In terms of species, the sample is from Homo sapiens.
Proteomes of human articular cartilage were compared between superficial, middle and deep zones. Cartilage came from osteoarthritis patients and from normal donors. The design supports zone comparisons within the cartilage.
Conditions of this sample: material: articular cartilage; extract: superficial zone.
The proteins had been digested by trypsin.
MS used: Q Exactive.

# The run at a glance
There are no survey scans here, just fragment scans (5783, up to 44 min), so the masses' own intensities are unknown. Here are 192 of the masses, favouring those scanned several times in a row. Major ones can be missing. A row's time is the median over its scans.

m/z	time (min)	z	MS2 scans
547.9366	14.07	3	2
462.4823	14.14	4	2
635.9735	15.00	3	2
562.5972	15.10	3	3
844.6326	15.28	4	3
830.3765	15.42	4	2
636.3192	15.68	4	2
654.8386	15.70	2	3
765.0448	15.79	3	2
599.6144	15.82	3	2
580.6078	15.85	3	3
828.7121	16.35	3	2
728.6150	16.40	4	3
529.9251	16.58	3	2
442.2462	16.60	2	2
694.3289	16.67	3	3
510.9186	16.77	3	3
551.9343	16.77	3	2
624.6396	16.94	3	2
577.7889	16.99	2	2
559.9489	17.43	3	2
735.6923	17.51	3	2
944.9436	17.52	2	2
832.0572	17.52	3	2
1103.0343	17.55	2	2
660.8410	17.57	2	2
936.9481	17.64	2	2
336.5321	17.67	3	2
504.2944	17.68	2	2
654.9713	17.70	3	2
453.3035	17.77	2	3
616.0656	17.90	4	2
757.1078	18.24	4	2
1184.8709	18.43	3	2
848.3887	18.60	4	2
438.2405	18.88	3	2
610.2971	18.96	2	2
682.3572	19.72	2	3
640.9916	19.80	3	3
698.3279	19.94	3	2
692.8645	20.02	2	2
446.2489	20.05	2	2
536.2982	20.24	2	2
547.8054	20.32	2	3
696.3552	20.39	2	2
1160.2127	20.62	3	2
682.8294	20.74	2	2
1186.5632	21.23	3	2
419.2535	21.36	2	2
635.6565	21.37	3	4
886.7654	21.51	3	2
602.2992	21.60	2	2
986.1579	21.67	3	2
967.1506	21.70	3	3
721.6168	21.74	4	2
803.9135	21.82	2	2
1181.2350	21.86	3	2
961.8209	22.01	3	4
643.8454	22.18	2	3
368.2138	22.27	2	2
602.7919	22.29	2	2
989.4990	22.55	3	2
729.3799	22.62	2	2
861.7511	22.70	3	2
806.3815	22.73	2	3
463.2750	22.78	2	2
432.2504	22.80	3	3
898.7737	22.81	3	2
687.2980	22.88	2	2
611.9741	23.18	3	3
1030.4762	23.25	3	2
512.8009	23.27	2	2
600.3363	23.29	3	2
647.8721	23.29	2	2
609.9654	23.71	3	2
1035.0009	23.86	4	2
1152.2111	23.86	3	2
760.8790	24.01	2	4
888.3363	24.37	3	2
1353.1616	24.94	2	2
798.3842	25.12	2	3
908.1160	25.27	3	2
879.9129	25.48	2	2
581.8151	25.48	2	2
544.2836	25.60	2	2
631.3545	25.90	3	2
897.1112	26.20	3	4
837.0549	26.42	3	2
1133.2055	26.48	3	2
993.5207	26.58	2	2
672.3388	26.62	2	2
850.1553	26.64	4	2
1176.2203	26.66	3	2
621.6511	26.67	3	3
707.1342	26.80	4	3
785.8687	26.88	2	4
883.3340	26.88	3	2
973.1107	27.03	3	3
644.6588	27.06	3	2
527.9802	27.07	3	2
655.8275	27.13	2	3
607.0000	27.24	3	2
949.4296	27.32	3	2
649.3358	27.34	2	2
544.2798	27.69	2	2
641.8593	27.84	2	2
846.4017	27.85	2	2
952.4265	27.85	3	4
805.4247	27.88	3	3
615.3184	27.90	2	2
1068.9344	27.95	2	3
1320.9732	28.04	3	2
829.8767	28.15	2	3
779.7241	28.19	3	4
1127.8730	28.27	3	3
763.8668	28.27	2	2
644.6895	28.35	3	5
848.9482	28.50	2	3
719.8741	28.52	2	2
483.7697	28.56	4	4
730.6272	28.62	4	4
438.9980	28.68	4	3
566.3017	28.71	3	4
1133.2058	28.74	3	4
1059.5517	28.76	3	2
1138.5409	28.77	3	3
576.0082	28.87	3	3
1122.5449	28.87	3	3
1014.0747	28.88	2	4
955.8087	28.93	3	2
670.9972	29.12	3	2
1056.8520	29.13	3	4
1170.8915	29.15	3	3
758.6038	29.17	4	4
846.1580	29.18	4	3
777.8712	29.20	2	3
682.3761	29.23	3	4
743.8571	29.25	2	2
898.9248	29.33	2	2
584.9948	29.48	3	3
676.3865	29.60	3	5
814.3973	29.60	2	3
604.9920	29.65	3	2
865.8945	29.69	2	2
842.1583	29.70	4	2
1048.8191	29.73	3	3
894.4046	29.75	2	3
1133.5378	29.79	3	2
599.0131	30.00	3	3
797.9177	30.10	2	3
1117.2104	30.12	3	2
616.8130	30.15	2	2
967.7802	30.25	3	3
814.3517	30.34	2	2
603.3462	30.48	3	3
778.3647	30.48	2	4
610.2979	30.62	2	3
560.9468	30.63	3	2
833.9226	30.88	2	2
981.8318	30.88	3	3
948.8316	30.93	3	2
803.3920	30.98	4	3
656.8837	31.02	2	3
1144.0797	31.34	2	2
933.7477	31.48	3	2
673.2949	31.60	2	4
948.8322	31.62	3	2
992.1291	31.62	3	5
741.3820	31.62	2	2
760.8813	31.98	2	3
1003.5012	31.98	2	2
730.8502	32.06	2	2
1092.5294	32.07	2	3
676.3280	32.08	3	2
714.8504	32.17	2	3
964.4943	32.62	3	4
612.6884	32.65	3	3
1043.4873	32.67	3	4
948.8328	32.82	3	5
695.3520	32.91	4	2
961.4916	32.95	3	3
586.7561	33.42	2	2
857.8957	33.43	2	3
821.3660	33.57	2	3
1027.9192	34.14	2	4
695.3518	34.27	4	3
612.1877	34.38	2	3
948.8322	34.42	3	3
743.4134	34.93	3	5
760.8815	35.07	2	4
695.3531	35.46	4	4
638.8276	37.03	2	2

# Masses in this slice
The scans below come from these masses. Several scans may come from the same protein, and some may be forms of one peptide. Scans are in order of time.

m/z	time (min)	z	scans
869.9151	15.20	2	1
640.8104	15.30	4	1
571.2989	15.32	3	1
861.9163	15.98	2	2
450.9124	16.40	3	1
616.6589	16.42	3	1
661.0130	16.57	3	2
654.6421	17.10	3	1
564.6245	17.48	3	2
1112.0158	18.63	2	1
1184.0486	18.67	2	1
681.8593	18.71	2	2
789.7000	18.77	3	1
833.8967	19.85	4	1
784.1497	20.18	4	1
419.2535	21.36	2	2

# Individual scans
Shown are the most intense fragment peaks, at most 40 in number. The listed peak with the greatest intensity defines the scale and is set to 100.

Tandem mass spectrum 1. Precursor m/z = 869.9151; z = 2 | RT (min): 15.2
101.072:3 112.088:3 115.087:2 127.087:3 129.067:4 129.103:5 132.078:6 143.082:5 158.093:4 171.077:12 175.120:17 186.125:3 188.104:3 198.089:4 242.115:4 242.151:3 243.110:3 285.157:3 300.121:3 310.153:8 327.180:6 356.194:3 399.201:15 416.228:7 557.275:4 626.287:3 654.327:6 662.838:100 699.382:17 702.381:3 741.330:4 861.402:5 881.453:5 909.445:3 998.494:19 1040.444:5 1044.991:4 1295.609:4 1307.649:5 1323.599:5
Suggested sequence: GANGDP(ox)GRP(ox)GEP(ox)GLP(ox)GAR 40%
Source protein: Collagen alpha-1(II) chain (COL2A1, P02458), if the peptide is right
Interpreted peaks:
662.838	y13++
998.494	y10
175.120	y1
699.382	y7
399.201	y4-NH3
171.077	internal-P(ox)G
416.228	y4
654.327	y13-NH3++
327.180	internal-P(ox)GR
1323.599	b14
1040.444	b11
861.402	p-NH3++
143.082	internal-P(ox)G-CO
1307.649	y13-NH3
741.330	b8
1295.609	a14
242.115	internal-P(ox)GA
158.093	y1-NH3
129.067	b2
243.110	b3
112.088	immonium R-NH3
101.072	a2
300.121	internal-P(ox)GE

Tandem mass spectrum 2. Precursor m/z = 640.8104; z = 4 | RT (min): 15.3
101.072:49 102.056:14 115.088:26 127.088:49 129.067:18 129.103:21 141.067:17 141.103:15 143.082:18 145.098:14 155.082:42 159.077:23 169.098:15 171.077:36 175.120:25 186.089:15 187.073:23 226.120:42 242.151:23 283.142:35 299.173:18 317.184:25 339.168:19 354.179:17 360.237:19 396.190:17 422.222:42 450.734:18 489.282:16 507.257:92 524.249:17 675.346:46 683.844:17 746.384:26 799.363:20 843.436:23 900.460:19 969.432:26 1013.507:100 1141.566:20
Suggested sequence: GEQGP(ox)KGEP(ox)GPAGPQGAP(ox)GPAGEEGKR 70%
Source protein: Collagen alpha-1(II) chain (COL2A1, P02458), if the peptide is right
Interpreted peaks:
1013.507	y10
507.257	y10++
127.088	internal-GP-CO
101.072	immonium Q
675.346	y6
422.222	y8++
226.120	internal-PQ
155.082	internal-GP
171.077	internal-GP(ox)
283.142	internal-GPQ
746.384	y7
969.432	b10
175.120	y1
242.151	internal-P(ox)K
159.077	a2
843.436	y8
187.073	b2
1141.566	y12
799.363	b8
360.237	y3
900.460	y9
339.168	internal-P(ox)GPA
299.173	internal-GP(ox)K
450.734	y9++
129.067	internal-AG
143.082	internal-GP(ox)-CO
524.249	internal-PQGAP(ox)G
354.179	internal-AGPQ
396.190	internal-P(ox)GPAG
683.844	y14++
489.282	y4
186.089	internal-QG
141.103	internal-PA-CO
169.098	internal-PA
102.056	immonium E

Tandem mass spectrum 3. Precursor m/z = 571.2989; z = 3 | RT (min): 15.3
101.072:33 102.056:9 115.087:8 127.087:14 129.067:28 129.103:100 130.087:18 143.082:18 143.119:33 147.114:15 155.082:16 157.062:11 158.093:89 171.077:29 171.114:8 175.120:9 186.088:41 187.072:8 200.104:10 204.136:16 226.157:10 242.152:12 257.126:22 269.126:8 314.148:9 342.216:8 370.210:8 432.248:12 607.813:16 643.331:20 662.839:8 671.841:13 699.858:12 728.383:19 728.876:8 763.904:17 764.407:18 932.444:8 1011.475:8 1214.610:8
Suggested sequence: (cam)-GAAGIAGPKGDRGDVGEK 40%
Source protein: Collagen alpha-1(II) chain (COL2A1, P02458), if the peptide is right
Interpreted peaks:
129.103	y1-H2O
158.093	a2
186.088	b2
143.119	internal-GI-CO
101.072	internal-AG-CO
129.067	internal-AG
257.126	b3
643.331	y13++
728.383	y15++
143.082	internal-AA
130.087	y1-NH3
764.407	y16++ isotope
763.904	y16++
607.813	y12++
155.082	internal-GP
147.114	y1
127.087	internal-GP-CO
242.152	internal-AGI
432.248	y4
226.157	internal-PK
200.104	internal-AAG
314.148	b4
102.056	immonium E
171.114	internal-GI
1214.610	y12
115.087	internal-AA-CO
932.444	y9
187.072	internal-GE

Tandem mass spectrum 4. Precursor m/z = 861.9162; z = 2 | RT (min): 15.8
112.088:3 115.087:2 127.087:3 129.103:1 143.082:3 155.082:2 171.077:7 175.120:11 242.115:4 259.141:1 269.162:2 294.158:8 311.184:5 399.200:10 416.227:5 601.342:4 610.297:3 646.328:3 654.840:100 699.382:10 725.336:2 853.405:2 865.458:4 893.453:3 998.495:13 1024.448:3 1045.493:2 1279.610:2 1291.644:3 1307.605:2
Suggested sequence: GANGDPGRP(ox)GEP(ox)GLP(ox)GAR 40%
Source protein: Collagen alpha-1(II) chain (COL2A1, P02458), if the peptide is right
Interpreted peaks:
654.840	y13++
998.495	y10
175.120	y1
699.382	y7
399.200	y4-NH3
171.077	internal-P(ox)G
416.227	y4
311.184	internal-PGR
242.115	internal-P(ox)GA
112.088	immonium R-NH3
610.297	internal-PGRP(ox)GE
127.087	internal-PG-CO
646.328	y13-NH3++
1024.448	b11
143.082	internal-P(ox)G-CO
1291.644	y13-NH3
1307.605	b14
853.405	p-NH3++
155.082	internal-PG
725.336	b8
1279.610	a14

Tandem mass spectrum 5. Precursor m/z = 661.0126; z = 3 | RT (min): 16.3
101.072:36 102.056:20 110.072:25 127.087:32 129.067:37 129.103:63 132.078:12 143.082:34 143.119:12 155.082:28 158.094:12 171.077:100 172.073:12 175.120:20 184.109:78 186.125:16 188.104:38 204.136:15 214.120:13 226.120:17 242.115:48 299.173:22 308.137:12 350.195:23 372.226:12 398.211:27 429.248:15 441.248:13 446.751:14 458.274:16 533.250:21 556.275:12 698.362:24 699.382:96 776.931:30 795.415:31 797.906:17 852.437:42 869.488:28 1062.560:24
Suggested sequence: GANGEP(ox)GKAGEKGLP(ox)GAP(ox)GLR 35%
Source protein: Collagen alpha-1(II) chain (COL2A1, P02458), if the peptide is right
Interpreted peaks:
699.382	y7
242.115	internal-P(ox)GA
129.067	b2
101.072	a2
776.931	y16++
869.488	y9
350.195	y7++
299.173	internal-P(ox)GK
102.056	immonium E
175.120	y1
458.274	y4
441.248	y4-NH3
556.275	internal-P(ox)GKAGE
158.094	y1-NH3

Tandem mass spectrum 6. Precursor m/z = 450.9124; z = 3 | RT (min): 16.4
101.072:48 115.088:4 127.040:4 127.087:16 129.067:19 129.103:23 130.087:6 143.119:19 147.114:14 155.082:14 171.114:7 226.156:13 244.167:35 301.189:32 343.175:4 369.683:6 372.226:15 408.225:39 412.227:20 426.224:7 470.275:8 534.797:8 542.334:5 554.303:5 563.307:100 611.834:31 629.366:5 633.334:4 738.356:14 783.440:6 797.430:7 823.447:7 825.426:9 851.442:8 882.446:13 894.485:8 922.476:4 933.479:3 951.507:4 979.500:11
Suggested sequence: GAPGERGPSGLAGPK 99%
Source protein: Collagen alpha-1(II) chain (COL2A1, P02458)
Interpreted peaks:
563.307	y12++
101.072	a2
408.225	y13+++
244.167	y2
301.189	y3
611.834	y13++
129.103	y1-H2O
129.067	b2
143.119	internal-GL-CO
127.087	internal-PG-CO
372.226	y4
155.082	internal-PG
147.114	y1
226.156	y2-H2O
979.500	b11
470.275	y10++
534.797	y11++
171.114	internal-GL
130.087	y1-NH3
783.440	y9
542.334	y6
554.303	y12-H2O++
629.366	y7
951.507	a11
343.175	internal-GER

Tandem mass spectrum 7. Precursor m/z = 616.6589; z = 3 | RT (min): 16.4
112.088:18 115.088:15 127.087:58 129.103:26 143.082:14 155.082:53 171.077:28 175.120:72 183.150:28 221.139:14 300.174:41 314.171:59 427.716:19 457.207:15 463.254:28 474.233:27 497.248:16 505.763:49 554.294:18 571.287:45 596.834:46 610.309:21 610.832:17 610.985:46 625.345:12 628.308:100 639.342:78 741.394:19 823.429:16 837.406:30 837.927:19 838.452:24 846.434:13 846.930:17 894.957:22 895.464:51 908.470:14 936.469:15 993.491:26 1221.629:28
Suggested sequence: RGARGEP(ox)GGVGPIGPP(ox)GER 70%
Source protein: Collagen alpha-1(II) chain (COL2A1, P02458), if the peptide is right
Interpreted peaks:
628.308	y6
639.342	b14++
175.120	y1
314.171	b6++
127.087	internal-GP-CO
155.082	internal-GP
895.464	y9
505.763	b11++
610.985	p-NH3+++
571.287	y5
837.406	b9-NH3
171.077	internal-P(ox)G
1221.629	y13
474.233	y4
993.491	b11-NH3
838.452	y8
610.309	b6-NH3
741.394	y7
427.716	b9++
554.294	b12++
112.088	immonium R-NH3
610.832	b13++
846.930	y18++ isotope
497.248	b11-NH3++
936.469	b10-NH3
457.207	y4-NH3
221.139	b4++
143.082	internal-P(ox)G-CO
846.434	y18++

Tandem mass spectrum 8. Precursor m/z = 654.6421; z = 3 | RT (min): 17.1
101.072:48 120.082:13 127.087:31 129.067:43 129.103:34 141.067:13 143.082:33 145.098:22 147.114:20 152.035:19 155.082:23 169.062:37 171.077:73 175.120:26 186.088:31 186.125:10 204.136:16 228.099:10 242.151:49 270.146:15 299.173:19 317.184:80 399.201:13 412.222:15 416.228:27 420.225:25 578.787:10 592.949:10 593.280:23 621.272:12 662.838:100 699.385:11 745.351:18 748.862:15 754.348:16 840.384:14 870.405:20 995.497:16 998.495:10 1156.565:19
Suggested sequence: GQP(ox)GVM(ox)GFP(ox)GP(ox)KGANGEP(ox)GK 35%
Source protein: Collagen alpha-1(II) chain (COL2A1, P02458), if the peptide is right
Interpreted peaks:
317.184	y3
101.072	immonium Q
169.062	b2-NH3
129.103	y1-H2O
186.088	b2
147.114	y1
1156.565	y12
299.173	y3-H2O
745.351	y8
754.348	y15++
204.136	y2
412.222	internal-P(ox)GP(ox)K
270.146	internal-P(ox)GV
120.082	immonium F
621.272	internal-P(ox)GVM(ox)GF
592.949	y18+++
578.787	y12++
186.125	y2-H2O

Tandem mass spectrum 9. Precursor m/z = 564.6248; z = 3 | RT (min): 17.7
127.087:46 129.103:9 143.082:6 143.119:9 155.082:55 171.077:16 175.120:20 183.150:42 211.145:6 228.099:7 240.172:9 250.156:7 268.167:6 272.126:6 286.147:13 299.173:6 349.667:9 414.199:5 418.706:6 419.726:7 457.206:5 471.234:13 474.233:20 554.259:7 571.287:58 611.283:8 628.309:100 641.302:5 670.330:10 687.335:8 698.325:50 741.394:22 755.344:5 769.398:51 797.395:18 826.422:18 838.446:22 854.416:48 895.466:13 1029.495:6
Suggested sequence: GARGEP(ox)GGVGPIGPP(ox)GER 75%
Source protein: Collagen alpha-1(II) chain (COL2A1, P02458), if the peptide is right
Interpreted peaks:
628.309	y6
571.287	y5
155.082	internal-GP
769.398	a9
698.325	b8
854.416	b10
127.087	internal-GP-CO
183.150	internal-PI-CO
741.394	y7
838.446	y8
474.233	y4
175.120	y1
797.395	b9
826.422	a10
171.077	internal-P(ox)G
286.147	y5++
895.466	y9
471.234	b5
670.330	a8
349.667	b8++
611.283	y6-NH3
419.726	y8++
228.099	internal-P(ox)GG
554.259	y5-NH3
211.145	internal-PI
418.706	b10-H2O++
268.167	internal-GPI
143.082	internal-P(ox)G-CO
457.206	y4-NH3
641.302	b7

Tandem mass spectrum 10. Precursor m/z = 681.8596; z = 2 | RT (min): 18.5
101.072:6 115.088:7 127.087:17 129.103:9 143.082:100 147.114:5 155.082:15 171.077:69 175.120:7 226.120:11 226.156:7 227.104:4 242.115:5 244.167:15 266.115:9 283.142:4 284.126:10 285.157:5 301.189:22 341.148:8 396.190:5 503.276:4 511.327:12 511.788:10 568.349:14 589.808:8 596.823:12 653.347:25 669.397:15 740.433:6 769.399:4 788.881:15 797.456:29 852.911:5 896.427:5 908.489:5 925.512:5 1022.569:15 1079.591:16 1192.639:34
Suggested sequence: GP(ox)P(ox)GPQGATGPLGPK 90%
Source protein: Collagen alpha-1(II) chain (COL2A1, P02458)
Interpreted peaks:
143.082	a2
171.077	b2
1192.639	y13
797.456	y9
653.347	y14++
301.189	y3
127.087	internal-GP-CO
1079.591	y12
669.397	y7
155.082	internal-GP
244.167	y2
1022.569	y11
568.349	y6
596.823	y13++
511.327	y5
226.120	internal-PQ
511.788	y11++
284.126	b3
266.115	b3-H2O
129.103	y1-H2O
341.148	b4
226.156	y2-H2O
101.072	immonium Q
740.433	y8
147.114	y1
396.190	internal-P(ox)GPQ
925.512	y10
908.489	y10-NH3
283.142	internal-GPQ
227.104	internal-P(ox)P(ox)
503.276	y11-NH3++

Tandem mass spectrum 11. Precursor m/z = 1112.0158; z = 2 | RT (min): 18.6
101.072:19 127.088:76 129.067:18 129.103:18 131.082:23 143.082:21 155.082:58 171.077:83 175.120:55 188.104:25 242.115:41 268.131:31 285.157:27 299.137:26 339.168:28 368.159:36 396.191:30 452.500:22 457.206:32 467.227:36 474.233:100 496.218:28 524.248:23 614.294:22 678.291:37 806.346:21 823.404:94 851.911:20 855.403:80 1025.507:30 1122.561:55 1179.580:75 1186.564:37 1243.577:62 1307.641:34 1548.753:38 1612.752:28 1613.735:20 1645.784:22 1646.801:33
Suggested sequence: GASGP(ox)AGPP(ox)GAQGPP(ox)GLQGM(ox)P(ox)GER 35%
Source protein: Collagen alpha-1(II) chain (COL2A1, P02458), if the peptide is right
Interpreted peaks:
474.233	y4
823.404	y17-CH4SO++
855.403	y17++
1179.580	y12-CH4SO
1243.577	y12
1122.561	y11-CH4SO
175.120	y1
242.115	internal-GP(ox)A
1548.753	y16-CH4SO
678.291	y6
1186.564	y11
368.159	b5-H2O
467.227	internal-PP(ox)GAQ
1307.641	y13-CH4SO
457.206	b6
268.131	internal-GPP(ox)
396.191	internal-QGPP(ox)
1025.507	y10-CH4SO
1612.752	y16
339.168	internal-P(ox)AGP
496.218	b7-H2O
299.137	internal-GP(ox)AG
188.104	a3
524.248	internal-PP(ox)GAQG
614.294	y6-CH4SO
806.346	y7
101.072	a2
129.067	b2

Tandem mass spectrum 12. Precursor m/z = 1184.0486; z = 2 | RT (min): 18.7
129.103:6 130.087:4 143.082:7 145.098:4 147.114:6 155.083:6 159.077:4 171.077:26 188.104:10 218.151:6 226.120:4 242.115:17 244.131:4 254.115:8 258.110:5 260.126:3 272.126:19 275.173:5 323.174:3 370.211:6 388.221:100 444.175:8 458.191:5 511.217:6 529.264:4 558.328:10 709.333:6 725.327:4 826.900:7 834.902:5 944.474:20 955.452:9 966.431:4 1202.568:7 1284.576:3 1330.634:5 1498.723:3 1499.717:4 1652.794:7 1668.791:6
Suggested sequence: GEP(ox)GTPGSP(ox)GPAGASGNP(ox)GTDGIP(ox)GAK 20%; else GEP(ox)GTP(ox)GSPGPAGASGNP(ox)GTDGIP(ox)GAK 20%
Source protein: Collagen alpha-1(II) chain (COL2A1, P02458), if the peptide is right
Interpreted peaks (top candidate):
388.221	y4
171.077	internal-P(ox)G
944.474	y10
272.126	a3
242.115	internal-PGS
558.328	y6
955.452	y22++
444.175	internal-P(ox)GTDG
143.082	internal-P(ox)G-CO
1202.568	y13
129.103	y1-H2O
147.114	y1
218.151	y2
370.211	y4-H2O
155.083	internal-PG
1668.791	y19
1330.634	y15
458.191	b5
258.110	internal-GSP(ox)
275.173	y3
834.902	y19++
966.431	b11
1499.717	y17 isotope
159.077	a2
226.120	internal-GPA
130.087	y1-NH3
1498.723	y17

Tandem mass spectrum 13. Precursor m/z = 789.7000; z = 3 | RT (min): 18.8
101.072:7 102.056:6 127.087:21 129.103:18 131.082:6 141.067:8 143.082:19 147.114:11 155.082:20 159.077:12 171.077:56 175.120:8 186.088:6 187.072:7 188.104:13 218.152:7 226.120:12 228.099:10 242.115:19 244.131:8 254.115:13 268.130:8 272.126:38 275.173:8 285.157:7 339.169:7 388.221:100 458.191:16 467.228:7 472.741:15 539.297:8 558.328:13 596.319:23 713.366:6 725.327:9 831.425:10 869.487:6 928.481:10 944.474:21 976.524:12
Suggested sequence: GEP(ox)GTP(ox)GSPGPAGASGNP(ox)GTDGIP(ox)GAK 20%; else GEP(ox)GTPGSP(ox)GPAGASGNP(ox)GTDGIP(ox)GAK 20%
Source protein: Collagen alpha-1(II) chain (COL2A1, P02458), if the peptide is right
Interpreted peaks (top candidate):
388.221	y4
171.077	internal-P(ox)G
272.126	a3
127.087	internal-PG-CO
944.474	y10
155.082	internal-PG
143.082	internal-P(ox)G-CO
242.115	internal-GSP
129.103	y1-H2O
458.191	b5
472.741	y10++
558.328	y6
226.120	internal-GPA
159.077	a2
147.114	y1
831.425	y9
228.099	internal-NP(ox)
275.173	y3
187.072	b2
339.169	internal-SPGP
218.152	y2
102.056	immonium E

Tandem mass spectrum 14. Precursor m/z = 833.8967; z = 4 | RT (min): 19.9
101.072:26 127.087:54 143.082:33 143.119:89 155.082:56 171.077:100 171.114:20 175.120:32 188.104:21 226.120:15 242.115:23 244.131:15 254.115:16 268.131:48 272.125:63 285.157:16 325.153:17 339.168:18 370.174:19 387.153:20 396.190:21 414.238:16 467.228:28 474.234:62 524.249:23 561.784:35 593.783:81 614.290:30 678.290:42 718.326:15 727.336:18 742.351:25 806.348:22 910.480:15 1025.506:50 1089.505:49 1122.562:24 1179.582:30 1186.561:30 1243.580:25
Suggested sequence: GLP(ox)GTP(ox)GTDGPKGASGP(ox)AGPP(ox)GAQGPP(ox)GLQGM(ox)P(ox)GER 10%; else GLP(ox)GTP(ox)GTDGPKGASGPAGP(ox)P(ox)GAQGPP(ox)GLQGM(ox)P(ox)GER 10%; else GLP(ox)GTP(ox)GTDGP(ox)KGASGPAGPP(ox)GAQGPP(ox)GLQGM(ox)P(ox)GER 10%
Source protein: Collagen alpha-1(II) chain (COL2A1, P02458), if the peptide is right
Interpreted peaks (top candidate):
143.119	a2
593.783	y11++
272.125	internal-P(ox)GT
474.234	y4
1025.506	y10-CH4SO
1089.505	y10
268.131	internal-GPP(ox)
678.290	y6
561.784	y11-CH4SO++
175.120	y1
1186.561	y11
1179.582	y12-CH4SO
614.290	y6-CH4SO
467.228	internal-PP(ox)GAQ
101.072	immonium Q
742.351	y7-CH4SO
1243.580	y12
1122.562	y11-CH4SO
524.249	internal-PP(ox)GAQG
242.115	internal-GP(ox)A
806.348	y7
396.190	internal-QGPP(ox)
171.114	b2
387.153	internal-P(ox)GTD
370.174	internal-P(ox)GAQ
339.168	internal-P(ox)AGP
325.153	internal-GPP(ox)G
254.115	internal-P(ox)GT-H2O
226.120	internal-AGP

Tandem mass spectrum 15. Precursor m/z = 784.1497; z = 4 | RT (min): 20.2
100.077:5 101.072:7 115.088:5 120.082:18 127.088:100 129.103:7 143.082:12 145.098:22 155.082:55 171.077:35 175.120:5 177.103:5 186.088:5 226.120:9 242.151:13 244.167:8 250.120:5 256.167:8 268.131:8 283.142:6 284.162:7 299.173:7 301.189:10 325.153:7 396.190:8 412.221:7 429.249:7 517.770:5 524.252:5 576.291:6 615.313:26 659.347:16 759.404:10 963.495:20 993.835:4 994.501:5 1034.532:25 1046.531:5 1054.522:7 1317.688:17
Suggested sequence: no reliable match

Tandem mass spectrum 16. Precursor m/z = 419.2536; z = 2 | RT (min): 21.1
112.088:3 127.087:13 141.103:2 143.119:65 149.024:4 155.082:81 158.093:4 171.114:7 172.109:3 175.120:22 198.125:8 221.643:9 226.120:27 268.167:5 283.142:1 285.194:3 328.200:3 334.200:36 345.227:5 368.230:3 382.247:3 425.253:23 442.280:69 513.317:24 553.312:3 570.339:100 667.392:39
Suggested sequence: GLPGAPGLR 99%
Source protein: Collagen alpha-1(II) chain (COL2A1, P02458)
Interpreted peaks:
570.339	y6
155.082	internal-PG
442.280	y4
143.119	a2
667.392	y7
334.200	y7++
226.120	internal-PGA
513.317	y5
425.253	y4-NH3
175.120	y1
127.087	internal-PG-CO
221.643	y4++
171.114	b2
268.167	b3
345.227	y3
158.093	y1-NH3
112.088	immonium R-NH3
553.312	y6-NH3
328.200	y3-NH3
283.142	internal-GAPG

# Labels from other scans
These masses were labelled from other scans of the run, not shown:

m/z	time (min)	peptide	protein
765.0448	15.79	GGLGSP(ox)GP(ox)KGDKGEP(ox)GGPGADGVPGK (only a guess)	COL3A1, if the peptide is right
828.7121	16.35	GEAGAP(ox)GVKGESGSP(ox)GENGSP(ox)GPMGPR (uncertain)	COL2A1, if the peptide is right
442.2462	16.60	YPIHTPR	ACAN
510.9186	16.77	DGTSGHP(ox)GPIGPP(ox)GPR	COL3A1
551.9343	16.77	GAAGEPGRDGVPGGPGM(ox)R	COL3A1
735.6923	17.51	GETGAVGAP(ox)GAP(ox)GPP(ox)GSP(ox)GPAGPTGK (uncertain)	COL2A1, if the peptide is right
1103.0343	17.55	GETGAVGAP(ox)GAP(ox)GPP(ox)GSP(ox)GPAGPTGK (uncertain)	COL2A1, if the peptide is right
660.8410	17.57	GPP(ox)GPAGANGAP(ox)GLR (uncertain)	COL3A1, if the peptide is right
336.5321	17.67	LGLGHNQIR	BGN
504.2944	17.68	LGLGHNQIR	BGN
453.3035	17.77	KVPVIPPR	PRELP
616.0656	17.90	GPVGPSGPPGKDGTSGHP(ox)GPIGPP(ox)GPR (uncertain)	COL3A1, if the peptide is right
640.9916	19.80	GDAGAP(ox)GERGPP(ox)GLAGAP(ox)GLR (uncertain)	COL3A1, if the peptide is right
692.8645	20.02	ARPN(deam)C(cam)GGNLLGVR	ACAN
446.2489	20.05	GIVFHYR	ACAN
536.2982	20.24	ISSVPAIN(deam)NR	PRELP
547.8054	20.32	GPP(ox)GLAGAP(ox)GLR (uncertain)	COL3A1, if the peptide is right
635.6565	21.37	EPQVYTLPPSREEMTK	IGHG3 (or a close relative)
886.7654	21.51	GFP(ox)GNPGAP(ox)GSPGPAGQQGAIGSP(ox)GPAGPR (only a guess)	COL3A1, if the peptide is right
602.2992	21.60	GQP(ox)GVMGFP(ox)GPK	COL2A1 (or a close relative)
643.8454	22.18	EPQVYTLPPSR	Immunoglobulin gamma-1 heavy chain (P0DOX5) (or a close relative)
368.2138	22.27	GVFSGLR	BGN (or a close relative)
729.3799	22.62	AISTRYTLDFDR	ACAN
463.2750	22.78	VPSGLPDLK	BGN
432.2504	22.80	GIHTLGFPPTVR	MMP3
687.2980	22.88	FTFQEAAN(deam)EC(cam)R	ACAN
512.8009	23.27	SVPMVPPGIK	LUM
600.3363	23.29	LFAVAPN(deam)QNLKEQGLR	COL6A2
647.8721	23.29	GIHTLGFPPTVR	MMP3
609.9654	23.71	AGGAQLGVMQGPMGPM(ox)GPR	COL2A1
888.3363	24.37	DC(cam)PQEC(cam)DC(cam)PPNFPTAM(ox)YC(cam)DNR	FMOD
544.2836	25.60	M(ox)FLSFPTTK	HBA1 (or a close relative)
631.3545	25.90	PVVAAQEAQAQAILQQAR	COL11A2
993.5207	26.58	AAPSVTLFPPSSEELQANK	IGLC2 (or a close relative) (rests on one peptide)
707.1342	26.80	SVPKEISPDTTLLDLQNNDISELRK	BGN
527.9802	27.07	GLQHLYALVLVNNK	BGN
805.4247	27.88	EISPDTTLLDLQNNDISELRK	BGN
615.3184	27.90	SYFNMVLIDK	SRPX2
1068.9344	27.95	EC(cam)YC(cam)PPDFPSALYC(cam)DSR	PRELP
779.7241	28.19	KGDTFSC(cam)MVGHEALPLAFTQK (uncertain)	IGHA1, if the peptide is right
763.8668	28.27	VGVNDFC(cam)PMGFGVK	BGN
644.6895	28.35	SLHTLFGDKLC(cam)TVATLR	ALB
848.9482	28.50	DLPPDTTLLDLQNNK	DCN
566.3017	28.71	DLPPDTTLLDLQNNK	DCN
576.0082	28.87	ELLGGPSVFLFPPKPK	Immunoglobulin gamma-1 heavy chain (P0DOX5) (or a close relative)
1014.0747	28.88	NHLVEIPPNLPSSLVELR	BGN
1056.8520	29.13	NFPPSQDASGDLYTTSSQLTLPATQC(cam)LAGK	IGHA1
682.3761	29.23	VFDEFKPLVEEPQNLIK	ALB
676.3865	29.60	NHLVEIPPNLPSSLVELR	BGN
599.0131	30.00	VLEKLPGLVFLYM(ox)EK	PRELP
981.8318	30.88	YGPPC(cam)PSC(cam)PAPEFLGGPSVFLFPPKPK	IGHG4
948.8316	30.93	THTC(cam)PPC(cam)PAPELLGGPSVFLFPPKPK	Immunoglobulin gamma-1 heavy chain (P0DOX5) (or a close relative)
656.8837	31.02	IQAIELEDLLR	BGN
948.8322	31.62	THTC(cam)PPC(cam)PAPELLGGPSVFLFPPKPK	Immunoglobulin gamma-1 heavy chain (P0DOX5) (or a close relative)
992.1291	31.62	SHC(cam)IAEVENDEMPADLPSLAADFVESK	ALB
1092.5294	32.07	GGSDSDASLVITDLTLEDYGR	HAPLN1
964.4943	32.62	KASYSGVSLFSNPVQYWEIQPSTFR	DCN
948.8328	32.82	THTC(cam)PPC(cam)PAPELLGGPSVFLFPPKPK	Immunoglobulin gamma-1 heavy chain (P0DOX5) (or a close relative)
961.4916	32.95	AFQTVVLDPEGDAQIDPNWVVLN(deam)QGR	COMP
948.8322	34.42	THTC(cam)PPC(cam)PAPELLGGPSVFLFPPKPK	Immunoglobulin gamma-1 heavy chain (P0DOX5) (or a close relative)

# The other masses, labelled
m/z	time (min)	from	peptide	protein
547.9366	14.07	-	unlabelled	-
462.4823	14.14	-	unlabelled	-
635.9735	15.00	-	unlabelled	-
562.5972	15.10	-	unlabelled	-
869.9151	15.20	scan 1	GANGDP(ox)GRP(ox)GEP(ox)GLP(ox)GAR (only a guess)	COL2A1, if the peptide is right
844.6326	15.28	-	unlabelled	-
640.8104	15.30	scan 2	GEQGP(ox)KGEP(ox)GPAGPQGAP(ox)GPAGEEGKR (uncertain)	COL2A1, if the peptide is right
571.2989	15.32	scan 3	(cam)-GAAGIAGPKGDRGDVGEK (only a guess)	COL2A1, if the peptide is right
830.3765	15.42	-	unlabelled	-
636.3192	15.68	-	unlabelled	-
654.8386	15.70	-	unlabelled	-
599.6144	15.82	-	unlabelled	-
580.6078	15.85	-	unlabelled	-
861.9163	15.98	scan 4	GANGDPGRP(ox)GEP(ox)GLP(ox)GAR (only a guess)	COL2A1, if the peptide is right
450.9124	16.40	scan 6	GAPGERGPSGLAGPK	COL2A1
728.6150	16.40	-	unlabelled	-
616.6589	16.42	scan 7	RGARGEP(ox)GGVGPIGPP(ox)GER (uncertain)	COL2A1, if the peptide is right
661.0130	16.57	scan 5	GANGEP(ox)GKAGEKGLP(ox)GAP(ox)GLR (only a guess)	COL2A1, if the peptide is right
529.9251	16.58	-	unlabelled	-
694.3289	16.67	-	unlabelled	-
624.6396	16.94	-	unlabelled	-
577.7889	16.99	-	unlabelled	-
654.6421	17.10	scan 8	GQP(ox)GVM(ox)GFP(ox)GP(ox)KGANGEP(ox)GK (only a guess)	COL2A1, if the peptide is right
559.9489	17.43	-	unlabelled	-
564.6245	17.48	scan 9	GARGEP(ox)GGVGPIGPP(ox)GER (uncertain)	COL2A1, if the peptide is right
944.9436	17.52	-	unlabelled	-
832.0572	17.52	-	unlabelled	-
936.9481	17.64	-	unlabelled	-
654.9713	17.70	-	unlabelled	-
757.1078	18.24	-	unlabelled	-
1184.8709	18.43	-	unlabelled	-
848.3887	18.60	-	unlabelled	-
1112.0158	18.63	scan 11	GASGP(ox)AGPP(ox)GAQGPP(ox)GLQGM(ox)P(ox)GER (only a guess)	COL2A1, if the peptide is right
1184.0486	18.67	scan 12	GEP(ox)GTPGSP(ox)GPAGASGNP(ox)GTDGIP(ox)GAK (only a guess)	COL2A1, if the peptide is right
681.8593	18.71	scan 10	GP(ox)P(ox)GPQGATGPLGPK	COL2A1
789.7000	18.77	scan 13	GEP(ox)GTP(ox)GSPGPAGASGNP(ox)GTDGIP(ox)GAK (only a guess)	COL2A1, if the peptide is right
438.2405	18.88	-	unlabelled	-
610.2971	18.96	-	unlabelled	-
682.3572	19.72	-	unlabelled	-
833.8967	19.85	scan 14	GLP(ox)GTP(ox)GTDGPKGASGP(ox)AGPP(ox)GAQGPP(ox)GLQGM(ox)P(ox)GER (only a guess)	COL2A1, if the peptide is right
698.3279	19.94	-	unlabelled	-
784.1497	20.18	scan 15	unlabelled	-
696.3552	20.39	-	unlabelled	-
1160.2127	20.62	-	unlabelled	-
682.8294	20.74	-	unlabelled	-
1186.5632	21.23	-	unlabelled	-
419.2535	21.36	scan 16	GLPGAPGLR	COL2A1
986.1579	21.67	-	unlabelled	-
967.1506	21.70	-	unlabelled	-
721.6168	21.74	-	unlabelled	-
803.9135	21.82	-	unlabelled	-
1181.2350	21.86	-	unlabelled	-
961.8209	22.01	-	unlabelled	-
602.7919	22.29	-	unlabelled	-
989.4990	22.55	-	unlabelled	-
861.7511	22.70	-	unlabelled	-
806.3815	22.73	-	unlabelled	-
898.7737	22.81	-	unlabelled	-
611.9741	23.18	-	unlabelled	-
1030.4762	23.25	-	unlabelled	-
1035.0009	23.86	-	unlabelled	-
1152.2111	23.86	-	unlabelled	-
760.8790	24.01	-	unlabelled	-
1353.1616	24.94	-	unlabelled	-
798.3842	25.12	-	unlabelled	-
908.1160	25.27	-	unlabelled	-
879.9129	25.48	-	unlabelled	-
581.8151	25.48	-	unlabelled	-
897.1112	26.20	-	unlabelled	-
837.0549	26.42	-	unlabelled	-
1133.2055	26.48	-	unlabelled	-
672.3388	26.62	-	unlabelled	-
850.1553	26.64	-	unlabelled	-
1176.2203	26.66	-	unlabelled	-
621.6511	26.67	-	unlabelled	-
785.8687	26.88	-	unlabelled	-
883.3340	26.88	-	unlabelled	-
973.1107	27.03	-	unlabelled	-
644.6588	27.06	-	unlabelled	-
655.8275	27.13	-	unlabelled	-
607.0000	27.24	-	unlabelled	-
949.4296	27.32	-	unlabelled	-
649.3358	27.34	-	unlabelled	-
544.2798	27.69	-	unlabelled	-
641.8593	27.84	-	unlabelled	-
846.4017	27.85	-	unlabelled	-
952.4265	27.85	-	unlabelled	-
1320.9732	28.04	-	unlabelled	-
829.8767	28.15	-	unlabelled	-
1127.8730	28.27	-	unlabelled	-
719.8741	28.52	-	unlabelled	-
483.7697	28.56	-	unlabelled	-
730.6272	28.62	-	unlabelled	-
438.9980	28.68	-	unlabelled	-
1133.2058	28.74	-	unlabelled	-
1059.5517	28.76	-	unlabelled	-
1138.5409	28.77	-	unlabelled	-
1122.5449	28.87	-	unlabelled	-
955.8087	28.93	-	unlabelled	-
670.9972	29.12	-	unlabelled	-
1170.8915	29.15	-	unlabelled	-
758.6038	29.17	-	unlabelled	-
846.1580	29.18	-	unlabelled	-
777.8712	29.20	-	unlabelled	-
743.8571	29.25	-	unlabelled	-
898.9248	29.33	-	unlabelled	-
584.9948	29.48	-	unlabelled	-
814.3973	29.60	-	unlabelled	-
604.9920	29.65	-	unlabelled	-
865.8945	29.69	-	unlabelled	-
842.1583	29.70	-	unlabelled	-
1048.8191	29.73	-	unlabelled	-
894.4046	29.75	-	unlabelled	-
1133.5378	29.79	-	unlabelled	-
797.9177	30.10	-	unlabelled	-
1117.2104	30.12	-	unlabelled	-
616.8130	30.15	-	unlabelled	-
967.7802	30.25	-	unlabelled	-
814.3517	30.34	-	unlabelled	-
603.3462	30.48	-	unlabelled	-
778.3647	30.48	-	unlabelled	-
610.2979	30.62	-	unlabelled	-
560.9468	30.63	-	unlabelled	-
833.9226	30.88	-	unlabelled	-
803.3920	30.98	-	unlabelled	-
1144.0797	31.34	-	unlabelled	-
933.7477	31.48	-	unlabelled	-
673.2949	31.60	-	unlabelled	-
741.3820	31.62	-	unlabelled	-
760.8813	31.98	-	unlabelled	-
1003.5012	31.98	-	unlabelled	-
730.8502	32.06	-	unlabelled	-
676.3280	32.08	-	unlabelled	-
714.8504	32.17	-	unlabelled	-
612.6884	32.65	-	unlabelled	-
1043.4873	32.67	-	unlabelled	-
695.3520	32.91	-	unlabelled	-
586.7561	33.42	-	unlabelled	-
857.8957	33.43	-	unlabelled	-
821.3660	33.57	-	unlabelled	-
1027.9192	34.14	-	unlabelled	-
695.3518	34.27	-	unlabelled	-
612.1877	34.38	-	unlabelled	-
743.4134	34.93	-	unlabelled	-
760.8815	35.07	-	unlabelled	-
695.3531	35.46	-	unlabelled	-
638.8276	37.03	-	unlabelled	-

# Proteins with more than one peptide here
- Scans 6, 10 and 16: 3 peptides of Collagen alpha-1(II) chain (COL2A1, P02458). These scans cover residues 438-452, 528-542 and 621-629 of its 1487 residues. Scans 1, 2, 3, 4, 5, 7, 8, 9, 11, 12, 13 and 14 may belong here too.